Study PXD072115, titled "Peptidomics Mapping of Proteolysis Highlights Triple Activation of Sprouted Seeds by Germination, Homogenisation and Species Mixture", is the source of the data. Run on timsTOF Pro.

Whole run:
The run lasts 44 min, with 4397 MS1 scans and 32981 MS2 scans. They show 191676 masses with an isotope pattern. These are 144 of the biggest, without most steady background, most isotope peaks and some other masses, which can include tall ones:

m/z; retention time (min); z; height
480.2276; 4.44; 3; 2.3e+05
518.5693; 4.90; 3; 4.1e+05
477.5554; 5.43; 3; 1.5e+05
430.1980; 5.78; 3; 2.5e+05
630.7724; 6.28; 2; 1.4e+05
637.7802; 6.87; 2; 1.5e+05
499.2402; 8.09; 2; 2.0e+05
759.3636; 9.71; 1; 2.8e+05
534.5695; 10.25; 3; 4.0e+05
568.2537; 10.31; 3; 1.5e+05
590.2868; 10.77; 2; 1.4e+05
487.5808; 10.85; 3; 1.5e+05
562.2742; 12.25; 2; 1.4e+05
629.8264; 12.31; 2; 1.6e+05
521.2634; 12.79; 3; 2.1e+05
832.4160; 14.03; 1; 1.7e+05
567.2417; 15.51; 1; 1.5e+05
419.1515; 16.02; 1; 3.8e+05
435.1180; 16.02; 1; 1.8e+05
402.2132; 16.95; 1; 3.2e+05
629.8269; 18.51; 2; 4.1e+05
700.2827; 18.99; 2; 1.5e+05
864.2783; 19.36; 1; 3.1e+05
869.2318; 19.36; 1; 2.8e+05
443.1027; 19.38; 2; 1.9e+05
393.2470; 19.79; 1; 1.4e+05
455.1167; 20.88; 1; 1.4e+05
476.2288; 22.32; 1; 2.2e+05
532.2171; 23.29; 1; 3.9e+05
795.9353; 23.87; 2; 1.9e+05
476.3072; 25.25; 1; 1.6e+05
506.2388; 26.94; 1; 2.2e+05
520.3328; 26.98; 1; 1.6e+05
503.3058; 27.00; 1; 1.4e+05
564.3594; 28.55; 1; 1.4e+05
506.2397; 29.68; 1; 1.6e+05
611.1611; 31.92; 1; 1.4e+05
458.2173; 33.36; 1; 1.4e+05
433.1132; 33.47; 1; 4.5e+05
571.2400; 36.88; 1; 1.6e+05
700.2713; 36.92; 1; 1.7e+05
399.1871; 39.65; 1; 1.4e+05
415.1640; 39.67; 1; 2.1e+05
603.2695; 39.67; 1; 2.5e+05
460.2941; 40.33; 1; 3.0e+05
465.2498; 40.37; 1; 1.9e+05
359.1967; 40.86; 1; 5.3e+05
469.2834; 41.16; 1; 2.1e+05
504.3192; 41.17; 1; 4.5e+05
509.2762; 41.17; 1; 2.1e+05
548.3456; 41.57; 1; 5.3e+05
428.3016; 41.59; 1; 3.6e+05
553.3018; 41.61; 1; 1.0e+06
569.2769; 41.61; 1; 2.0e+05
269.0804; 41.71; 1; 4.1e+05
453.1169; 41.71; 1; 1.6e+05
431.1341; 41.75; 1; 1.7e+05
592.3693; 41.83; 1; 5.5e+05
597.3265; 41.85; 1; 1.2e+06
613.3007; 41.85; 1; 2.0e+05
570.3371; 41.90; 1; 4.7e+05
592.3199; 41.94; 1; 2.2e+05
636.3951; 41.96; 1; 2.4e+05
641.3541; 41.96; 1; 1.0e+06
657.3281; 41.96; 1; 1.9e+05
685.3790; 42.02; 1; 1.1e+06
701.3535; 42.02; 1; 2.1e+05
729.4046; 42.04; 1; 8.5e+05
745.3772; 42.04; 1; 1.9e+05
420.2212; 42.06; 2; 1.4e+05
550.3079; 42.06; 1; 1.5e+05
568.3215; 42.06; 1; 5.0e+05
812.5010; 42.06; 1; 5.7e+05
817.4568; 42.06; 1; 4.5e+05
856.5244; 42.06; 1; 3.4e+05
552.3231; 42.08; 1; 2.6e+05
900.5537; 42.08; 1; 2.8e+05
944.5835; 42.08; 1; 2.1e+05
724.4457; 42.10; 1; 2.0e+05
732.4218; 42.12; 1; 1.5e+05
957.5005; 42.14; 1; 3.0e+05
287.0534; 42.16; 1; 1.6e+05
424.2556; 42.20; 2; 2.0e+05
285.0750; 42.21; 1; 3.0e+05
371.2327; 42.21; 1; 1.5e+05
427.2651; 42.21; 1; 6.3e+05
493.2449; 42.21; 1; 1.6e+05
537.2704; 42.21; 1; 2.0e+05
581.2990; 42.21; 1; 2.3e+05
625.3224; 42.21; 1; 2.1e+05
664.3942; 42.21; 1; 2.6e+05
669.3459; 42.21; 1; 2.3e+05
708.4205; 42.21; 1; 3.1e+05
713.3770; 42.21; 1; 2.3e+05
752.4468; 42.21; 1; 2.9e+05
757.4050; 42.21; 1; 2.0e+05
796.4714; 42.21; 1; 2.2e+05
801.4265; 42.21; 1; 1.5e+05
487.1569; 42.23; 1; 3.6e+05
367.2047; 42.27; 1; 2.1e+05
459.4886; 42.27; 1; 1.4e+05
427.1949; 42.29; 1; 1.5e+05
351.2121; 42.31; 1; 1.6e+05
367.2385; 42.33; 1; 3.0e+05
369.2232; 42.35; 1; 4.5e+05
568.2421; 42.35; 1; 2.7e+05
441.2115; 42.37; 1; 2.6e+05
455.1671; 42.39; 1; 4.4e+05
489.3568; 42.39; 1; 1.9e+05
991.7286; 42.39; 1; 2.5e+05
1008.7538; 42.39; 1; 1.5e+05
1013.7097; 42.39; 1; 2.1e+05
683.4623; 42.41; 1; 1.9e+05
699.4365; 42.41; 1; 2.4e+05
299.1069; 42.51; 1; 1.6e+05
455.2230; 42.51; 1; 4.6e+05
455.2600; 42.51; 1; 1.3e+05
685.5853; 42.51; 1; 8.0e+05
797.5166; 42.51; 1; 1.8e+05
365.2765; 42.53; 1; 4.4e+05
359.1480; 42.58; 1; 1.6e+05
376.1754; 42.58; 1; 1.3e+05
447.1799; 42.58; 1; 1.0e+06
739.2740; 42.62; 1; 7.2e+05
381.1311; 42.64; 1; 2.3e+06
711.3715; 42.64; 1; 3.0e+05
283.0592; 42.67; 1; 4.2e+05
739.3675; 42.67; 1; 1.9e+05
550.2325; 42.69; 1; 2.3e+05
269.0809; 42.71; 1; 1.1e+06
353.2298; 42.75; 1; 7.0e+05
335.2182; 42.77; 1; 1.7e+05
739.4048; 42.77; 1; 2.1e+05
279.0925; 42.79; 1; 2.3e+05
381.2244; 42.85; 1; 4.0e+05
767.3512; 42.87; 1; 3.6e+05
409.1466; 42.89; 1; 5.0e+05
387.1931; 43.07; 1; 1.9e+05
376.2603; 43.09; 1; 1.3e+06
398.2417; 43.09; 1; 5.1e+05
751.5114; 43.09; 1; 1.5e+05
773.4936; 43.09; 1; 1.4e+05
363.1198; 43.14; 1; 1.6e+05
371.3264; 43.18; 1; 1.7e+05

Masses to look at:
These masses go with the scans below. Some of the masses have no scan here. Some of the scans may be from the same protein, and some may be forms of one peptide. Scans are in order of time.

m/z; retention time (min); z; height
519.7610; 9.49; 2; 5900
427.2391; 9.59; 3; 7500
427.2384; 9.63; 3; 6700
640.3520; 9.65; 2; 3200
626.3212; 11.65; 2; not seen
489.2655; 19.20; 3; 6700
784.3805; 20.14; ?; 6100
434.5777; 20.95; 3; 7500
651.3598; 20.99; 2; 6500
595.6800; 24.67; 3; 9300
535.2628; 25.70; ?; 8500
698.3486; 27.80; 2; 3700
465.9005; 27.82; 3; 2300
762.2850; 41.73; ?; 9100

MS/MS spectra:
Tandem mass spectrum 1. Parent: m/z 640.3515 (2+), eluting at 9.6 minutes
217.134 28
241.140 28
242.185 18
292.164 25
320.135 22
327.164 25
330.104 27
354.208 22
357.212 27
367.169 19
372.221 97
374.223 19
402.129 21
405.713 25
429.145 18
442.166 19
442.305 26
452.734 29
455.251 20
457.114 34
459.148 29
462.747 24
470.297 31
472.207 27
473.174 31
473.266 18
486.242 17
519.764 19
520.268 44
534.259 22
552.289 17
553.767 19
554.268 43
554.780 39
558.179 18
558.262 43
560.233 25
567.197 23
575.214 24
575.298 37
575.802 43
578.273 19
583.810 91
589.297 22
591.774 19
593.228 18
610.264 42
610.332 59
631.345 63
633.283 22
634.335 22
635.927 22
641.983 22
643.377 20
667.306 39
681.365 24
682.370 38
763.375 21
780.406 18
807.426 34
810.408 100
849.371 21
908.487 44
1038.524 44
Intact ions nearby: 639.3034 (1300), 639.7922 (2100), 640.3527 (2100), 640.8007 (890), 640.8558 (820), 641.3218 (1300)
Matches:
- IKDIEAHTPGAK [0.99]
From: Peroxiredoxin (LOC101507526, A0A1S2YGY5)
Peak labels: [(810.408, "y8"), (372.221, "y4"), (583.810, "y11(2+)"), (631.345, "precursor-H2O(2+)"), (610.332, "y6"), (908.487, "b8"), (1038.524, "y10"), (575.802, "y11-NH3(2+)+i"), (575.298, "y11-NH3(2+)"), (807.426, "b7"), (470.297, "b4"), (357.212, "b3"), (327.164, "internal TPGA"), (405.713, "y8(2+)"), (681.365, "y7"), (519.764, "y10(2+)"), (473.266, "y5"), (242.185, "b2")]

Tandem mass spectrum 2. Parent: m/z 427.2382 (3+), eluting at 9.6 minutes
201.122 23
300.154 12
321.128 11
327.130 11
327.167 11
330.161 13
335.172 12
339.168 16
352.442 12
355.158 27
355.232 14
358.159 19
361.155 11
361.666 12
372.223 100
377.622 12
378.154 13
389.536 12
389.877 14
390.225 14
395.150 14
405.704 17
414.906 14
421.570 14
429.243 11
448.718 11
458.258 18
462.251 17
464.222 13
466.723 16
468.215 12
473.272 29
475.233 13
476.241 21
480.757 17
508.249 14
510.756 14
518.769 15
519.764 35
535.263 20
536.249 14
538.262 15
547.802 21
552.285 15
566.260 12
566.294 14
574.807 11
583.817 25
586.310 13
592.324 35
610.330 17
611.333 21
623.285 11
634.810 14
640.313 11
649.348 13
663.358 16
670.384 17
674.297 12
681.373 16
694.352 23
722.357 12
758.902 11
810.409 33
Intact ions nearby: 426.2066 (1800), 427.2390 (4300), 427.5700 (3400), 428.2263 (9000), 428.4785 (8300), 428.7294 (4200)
The same neutral mass as scan 1, at another charge and at about the same time. The peaks in common include that scan's y4, y5, y6, y7, y8, y8(2+), y10(2+) and y11(2+).
Matches:
- IKDIEAHTPGAK [0.99]
From: Peroxiredoxin (LOC101507526, A0A1S2YGY5)
Peak labels: [(372.223, "y4"), (592.324, "y6-H2O"), (519.764, "y10(2+)"), (810.409, "y8"), (473.272, "y5"), (583.817, "y11(2+)"), (201.122, "y2-NH3"), (358.159, "internal DIE"), (462.251, "y9(2+)"), (670.384, "b6"), (610.330, "y6"), (405.704, "y8(2+)"), (663.358, "y7-H2O"), (681.373, "y7"), (421.570, "precursor-NH3(3+)"), (510.756, "y10-H2O(2+)"), (574.807, "y11-H2O(2+)"), (327.167, "internal TPGA")]

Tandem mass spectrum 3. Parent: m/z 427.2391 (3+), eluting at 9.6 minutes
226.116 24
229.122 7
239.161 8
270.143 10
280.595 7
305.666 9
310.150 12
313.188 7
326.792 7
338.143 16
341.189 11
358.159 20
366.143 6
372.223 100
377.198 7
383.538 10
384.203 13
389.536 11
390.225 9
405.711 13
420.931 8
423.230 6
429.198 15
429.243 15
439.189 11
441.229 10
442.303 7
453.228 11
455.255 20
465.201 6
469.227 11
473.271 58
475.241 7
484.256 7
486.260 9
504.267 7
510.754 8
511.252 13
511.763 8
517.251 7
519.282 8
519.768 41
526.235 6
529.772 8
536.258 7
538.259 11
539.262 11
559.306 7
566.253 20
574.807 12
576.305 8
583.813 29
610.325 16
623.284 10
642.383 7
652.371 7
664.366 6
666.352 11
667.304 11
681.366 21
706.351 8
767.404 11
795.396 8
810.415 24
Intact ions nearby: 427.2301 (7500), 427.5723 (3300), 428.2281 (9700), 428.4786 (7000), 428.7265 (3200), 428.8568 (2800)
The same precursor as scan 2 and at about the same time. The peaks in common include that scan's y4, y5, y6, y7, y8, y8(2+), y10(2+) and y11(2+).
Matches:
- IKDIEAHTPGAK [0.99]
From: Peroxiredoxin (LOC101507526, A0A1S2YGY5)
Peak labels: [(372.223, "y4"), (473.271, "y5"), (519.768, "y10(2+)"), (583.813, "y11(2+)"), (810.415, "y8"), (681.366, "y7"), (455.255, "y5-H2O"), (358.159, "internal DIE"), (610.325, "y6"), (429.198, "internal DIEA"), (405.711, "y8(2+)"), (511.252, "y10-NH3(2+)"), (574.807, "y11-H2O(2+)"), (310.150, "internal AHT"), (341.189, "y7(2+)"), (305.666, "y6(2+)"), (510.754, "y10-H2O(2+)"), (652.371, "b6-H2O")]

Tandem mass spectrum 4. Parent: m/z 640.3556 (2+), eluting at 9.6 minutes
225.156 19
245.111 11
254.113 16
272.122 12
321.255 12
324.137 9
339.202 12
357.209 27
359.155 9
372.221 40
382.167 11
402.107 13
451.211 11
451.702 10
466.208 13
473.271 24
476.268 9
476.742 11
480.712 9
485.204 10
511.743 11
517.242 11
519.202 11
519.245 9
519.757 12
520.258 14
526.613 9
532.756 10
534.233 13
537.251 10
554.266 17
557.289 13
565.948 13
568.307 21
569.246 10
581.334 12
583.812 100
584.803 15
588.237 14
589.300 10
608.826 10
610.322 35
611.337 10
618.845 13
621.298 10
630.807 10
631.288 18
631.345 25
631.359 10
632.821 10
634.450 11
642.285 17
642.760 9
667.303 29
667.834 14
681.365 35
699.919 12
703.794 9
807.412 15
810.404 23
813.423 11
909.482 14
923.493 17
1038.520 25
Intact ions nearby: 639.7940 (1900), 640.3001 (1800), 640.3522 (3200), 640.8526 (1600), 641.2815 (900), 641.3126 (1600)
Same neutral mass as scan 3, in a different charge state and at about the same time. Shared peaks include that scan's y4, y5, y6, y7, y8, y10(2+) and y11(2+).
Matches:
- IKDIEAHTPGAK [0.99]
From: Peroxiredoxin (LOC101507526, A0A1S2YGY5)
Peak labels: [(583.812, "y11(2+)"), (372.221, "y4"), (681.365, "y7"), (610.322, "y6"), (357.209, "b3"), (1038.520, "y10"), (631.345, "precursor-H2O(2+)"), (473.271, "y5"), (810.404, "y8"), (225.156, "b2-NH3"), (923.493, "y9"), (520.258, "y10(2+)+i"), (581.334, "b5-H2O"), (339.202, "b3-H2O"), (519.757, "y10(2+)")]

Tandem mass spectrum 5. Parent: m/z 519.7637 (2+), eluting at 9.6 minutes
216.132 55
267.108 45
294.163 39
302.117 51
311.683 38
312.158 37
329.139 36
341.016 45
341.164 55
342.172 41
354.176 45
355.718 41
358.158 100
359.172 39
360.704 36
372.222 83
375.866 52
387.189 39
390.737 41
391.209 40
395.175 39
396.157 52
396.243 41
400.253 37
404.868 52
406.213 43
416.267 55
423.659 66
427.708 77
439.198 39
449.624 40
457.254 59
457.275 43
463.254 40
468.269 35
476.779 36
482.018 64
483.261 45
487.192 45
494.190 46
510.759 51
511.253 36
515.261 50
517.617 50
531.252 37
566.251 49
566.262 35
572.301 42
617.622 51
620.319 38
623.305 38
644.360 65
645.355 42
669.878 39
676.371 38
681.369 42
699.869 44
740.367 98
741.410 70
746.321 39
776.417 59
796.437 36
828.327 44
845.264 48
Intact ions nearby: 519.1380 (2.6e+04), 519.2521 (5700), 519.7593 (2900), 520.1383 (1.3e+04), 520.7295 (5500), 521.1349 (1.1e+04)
Matches: none found

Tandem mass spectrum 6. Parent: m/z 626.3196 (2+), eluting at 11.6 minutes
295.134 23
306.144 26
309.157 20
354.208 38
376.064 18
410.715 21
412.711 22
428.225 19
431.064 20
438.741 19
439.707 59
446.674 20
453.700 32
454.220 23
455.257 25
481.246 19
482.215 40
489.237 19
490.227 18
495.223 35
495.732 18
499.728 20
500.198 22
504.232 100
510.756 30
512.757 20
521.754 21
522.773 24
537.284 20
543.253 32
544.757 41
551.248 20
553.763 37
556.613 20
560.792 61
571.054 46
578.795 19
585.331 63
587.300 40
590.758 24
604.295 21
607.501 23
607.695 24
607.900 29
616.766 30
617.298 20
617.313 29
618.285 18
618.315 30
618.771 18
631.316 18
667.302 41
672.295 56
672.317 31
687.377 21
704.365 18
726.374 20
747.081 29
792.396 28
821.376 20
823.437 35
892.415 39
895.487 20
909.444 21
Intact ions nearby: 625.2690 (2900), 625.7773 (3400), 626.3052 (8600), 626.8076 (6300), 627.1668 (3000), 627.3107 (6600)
Matches:
- DIEAHTPGAKVN [0.75]
- something unlisted [0.25]
From: Peroxiredoxin (LOC101507526, A0A1S2YGY5), if the peptide is right
Peak labels: [(585.331, "y6"), (667.302, "b6"), (892.415, "b9"), (823.437, "y8"), (510.756, "b10(2+)"), (617.313, "precursor-H2O(2+)"), (821.376, "b8"), (438.741, "y9-H2O(2+)")]

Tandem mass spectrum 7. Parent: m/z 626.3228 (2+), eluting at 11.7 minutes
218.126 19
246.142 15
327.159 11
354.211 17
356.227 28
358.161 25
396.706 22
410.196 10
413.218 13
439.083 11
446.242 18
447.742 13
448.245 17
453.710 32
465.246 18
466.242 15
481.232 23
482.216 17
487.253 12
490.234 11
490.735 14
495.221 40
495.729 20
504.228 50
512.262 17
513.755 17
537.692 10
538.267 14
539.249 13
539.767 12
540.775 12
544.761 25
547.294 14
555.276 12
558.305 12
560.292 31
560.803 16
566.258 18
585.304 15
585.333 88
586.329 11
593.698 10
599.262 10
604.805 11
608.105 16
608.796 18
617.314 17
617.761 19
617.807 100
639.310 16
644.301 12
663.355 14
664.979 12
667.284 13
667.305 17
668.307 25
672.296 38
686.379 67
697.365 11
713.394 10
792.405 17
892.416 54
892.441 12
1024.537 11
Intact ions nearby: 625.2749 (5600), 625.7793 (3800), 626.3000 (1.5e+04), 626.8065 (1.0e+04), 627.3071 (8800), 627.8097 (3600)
Matches:
- DIEAHTPGAKVN [0.98]
From: Peroxiredoxin (LOC101507526, A0A1S2YGY5)
Peak labels: [(617.807, "precursor-NH3(2+)"), (585.333, "y6"), (686.379, "y7"), (892.416, "b9"), (560.292, "b11(2+)"), (356.227, "internal GAKV"), (358.161, "b3"), (566.258, "b5"), (667.305, "b6"), (354.211, "internal PGAK"), (617.314, "precursor-H2O(2+)"), (512.262, "y10(2+)"), (639.310, "a6"), (447.742, "y9(2+)")]

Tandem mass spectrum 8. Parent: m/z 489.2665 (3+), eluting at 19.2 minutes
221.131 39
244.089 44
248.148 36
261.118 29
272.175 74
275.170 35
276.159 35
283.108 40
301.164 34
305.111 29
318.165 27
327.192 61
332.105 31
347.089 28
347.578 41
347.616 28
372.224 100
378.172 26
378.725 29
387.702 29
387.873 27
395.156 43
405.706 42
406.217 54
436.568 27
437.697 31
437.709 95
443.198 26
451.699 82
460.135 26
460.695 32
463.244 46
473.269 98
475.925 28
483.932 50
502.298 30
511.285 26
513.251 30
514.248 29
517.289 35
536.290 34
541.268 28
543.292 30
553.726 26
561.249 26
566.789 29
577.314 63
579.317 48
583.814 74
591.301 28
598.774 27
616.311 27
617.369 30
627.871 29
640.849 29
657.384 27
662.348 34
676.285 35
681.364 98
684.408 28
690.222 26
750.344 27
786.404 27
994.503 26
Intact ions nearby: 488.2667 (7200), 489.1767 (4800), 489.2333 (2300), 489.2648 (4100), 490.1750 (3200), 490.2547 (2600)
Against scan 4, the neutral mass is about 186.08 Da heavier. Recurring here: that scan's y4, y5, y7 and y11(2+). Moved by the same mass: that scan's b3 to 543.292 (b4 here).
Matches:
- WIKDIEAHTPGAK [0.99]
From: Peroxiredoxin (LOC101507526, A0A1S2YGY5)
Peak labels: [(372.224, "y4"), (681.364, "y7"), (473.269, "y5"), (272.175, "a2"), (583.814, "y11(2+)"), (405.706, "y8(2+)"), (275.170, "y3"), (543.292, "b4"), (616.311, "b11-NH3(2+)")]

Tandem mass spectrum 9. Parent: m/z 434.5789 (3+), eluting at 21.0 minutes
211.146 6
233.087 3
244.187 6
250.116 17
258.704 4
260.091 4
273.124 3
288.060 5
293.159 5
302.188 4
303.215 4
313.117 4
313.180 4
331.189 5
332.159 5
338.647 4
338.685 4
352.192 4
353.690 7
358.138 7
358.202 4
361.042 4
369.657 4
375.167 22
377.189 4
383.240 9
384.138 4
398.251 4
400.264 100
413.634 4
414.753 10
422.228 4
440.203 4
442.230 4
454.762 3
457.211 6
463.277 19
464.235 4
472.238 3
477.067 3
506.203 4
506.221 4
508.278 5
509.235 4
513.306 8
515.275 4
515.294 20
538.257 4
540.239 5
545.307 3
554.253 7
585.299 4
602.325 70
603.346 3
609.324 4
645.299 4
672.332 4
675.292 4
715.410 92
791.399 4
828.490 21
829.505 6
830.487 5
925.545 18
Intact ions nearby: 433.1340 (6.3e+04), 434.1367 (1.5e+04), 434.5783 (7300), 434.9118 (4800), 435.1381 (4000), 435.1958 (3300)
Matches:
- VNYPIISDPKR [0.99]
From: Peroxiredoxin (LOC101507526, A0A1S2YGY5)
Peak labels: [(400.264, "y3"), (715.410, "y6"), (602.325, "y5"), (375.167, "internal NYP"), (828.490, "y7"), (515.294, "y4"), (463.277, "y8(2+)"), (925.545, "y8"), (414.753, "y7(2+)"), (383.240, "y3-NH3"), (211.146, "internal PI"), (457.211, "b4-NH3"), (293.159, "y5-NH3(2+)"), (585.299, "y5-NH3"), (303.215, "y2"), (377.189, "b3"), (358.202, "y6(2+)"), (454.762, "y8-NH3(2+)")]

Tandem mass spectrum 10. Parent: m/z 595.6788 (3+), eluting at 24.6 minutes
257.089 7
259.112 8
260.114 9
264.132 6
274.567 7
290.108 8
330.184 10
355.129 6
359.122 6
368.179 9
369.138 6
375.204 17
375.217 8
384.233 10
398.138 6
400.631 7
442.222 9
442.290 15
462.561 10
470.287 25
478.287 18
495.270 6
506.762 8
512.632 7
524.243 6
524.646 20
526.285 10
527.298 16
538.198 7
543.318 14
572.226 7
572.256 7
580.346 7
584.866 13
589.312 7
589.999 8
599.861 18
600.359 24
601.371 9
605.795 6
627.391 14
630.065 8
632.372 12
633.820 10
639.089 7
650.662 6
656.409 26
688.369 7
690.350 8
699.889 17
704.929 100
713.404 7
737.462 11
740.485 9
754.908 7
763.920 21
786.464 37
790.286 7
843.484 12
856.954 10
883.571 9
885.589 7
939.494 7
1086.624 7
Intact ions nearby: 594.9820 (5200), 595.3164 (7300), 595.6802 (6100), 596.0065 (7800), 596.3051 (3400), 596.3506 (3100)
Compared with scan 9, the neutral mass is about 483.30 Da heavier. Shifted by that mass, divided by the ion's charge: that scan's y3 to 883.571 (y7 here), y6(2+) to 599.861 (y10(2+) here), y7(2+) to 656.409 (y11(2+) here), y8(2+) to 704.929 (y12(2+) here).
Matches:
- VNYPIISDPKREIIK [0.99]
From: Peroxiredoxin (LOC101507526, A0A1S2YGY5)
Peak labels: [(704.929, "y12(2+)"), (786.464, "y13(2+)"), (656.409, "y11(2+)"), (470.287, "y12(3+)"), (600.359, "y10(2+)+i"), (524.646, "y13(3+)"), (599.861, "y10(2+)"), (442.290, "y7(2+)"), (543.318, "y9(2+)"), (843.484, "y14(2+)"), (737.462, "internal PKREII"), (526.285, "internal PIISD"), (883.571, "y7"), (589.999, "precursor-NH3(3+)"), (754.908, "b13-NH3(2+)")]

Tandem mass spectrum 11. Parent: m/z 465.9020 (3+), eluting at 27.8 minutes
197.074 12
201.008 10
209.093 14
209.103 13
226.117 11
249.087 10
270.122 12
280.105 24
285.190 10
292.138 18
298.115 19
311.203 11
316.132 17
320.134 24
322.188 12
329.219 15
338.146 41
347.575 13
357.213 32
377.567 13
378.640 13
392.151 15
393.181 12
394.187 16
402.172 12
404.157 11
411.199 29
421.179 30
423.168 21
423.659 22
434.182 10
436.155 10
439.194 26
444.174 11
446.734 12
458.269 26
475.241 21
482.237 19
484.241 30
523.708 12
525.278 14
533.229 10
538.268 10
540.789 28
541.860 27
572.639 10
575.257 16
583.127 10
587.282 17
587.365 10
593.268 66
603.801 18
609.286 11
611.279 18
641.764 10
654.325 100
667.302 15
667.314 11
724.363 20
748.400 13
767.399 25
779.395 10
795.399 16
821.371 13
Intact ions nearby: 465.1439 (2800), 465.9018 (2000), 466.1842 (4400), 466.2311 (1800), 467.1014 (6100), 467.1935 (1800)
Matches:
- EWIKDIEAHTPG [0.99]
From: Peroxiredoxin (LOC101507526, A0A1S2YGY5)
Peak labels: [(654.325, "b5-H2O"), (593.268, "y6-H2O"), (338.146, "internal EAH"), (357.213, "internal IKD"), (484.241, "y9(2+)"), (411.199, "y4"), (540.789, "y10(2+)"), (439.194, "internal EAHT"), (320.134, "internal EAH-H2O"), (475.241, "y9-H2O(2+)"), (724.363, "y7"), (482.237, "y5"), (611.279, "y6"), (316.132, "b2")]

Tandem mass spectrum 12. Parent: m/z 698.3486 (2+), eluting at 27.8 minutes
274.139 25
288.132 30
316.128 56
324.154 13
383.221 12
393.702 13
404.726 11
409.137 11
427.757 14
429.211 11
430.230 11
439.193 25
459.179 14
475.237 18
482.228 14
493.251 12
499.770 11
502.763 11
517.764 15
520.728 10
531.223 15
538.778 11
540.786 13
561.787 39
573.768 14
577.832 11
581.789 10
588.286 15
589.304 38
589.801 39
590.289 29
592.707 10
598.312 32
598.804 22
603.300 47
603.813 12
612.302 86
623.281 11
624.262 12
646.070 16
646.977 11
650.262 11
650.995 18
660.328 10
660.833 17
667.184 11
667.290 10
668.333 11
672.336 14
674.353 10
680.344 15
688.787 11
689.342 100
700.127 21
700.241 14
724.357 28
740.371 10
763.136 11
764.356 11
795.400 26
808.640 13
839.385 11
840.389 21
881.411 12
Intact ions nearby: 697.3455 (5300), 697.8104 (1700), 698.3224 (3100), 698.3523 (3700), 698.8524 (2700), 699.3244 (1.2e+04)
Same neutral mass as scan 11, at another charge and at about the same time. The peaks in common include scan 11's b2, y5, y7 and y10(2+).
Matches:
- EWIKDIEAHTPG [0.99]
From: Peroxiredoxin (LOC101507526, A0A1S2YGY5)
Peak labels: [(689.342, "precursor-H2O(2+)"), (612.302, "b10(2+)"), (316.128, "b2"), (603.300, "b10-H2O(2+)"), (561.787, "b9(2+)"), (288.132, "a2"), (724.357, "y7"), (274.139, "y3"), (439.193, "internal EAHT"), (475.237, "y9-H2O(2+)"), (660.833, "b11(2+)"), (672.336, "b5"), (482.228, "y5"), (540.786, "y10(2+)"), (493.251, "b8(2+)"), (839.385, "y8"), (429.211, "b3")]

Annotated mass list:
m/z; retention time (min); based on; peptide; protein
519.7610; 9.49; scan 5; no label; -
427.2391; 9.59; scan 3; IKDIEAHTPGAK; Peroxiredoxin (A0A1S2YGY5)
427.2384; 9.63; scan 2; IKDIEAHTPGAK; Peroxiredoxin (A0A1S2YGY5)
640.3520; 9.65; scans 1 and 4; IKDIEAHTPGAK; Peroxiredoxin (A0A1S2YGY5)
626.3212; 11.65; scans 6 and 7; DIEAHTPGAKVN; Peroxiredoxin (A0A1S2YGY5)
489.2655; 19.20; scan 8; WIKDIEAHTPGAK; Peroxiredoxin (A0A1S2YGY5)
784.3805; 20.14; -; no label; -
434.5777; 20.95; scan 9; VNYPIISDPKR; Peroxiredoxin (A0A1S2YGY5)
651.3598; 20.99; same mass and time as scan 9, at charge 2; VNYPIISDPKR; Peroxiredoxin (A0A1S2YGY5)
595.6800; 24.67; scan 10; VNYPIISDPKREIIK; Peroxiredoxin (A0A1S2YGY5)
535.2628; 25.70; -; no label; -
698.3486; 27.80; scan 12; EWIKDIEAHTPG; Peroxiredoxin (A0A1S2YGY5)
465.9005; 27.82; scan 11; EWIKDIEAHTPG; Peroxiredoxin (A0A1S2YGY5)
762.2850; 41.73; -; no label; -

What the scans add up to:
- Scans 1, 2, 3, 4, 7, 8, 9, 10, 11 and 12: 6 peptides of Peroxiredoxin (LOC101507526, A0A1S2YGY5). These scans cover residues 80-108 of its 218 residues. Scan 6 may belong here too.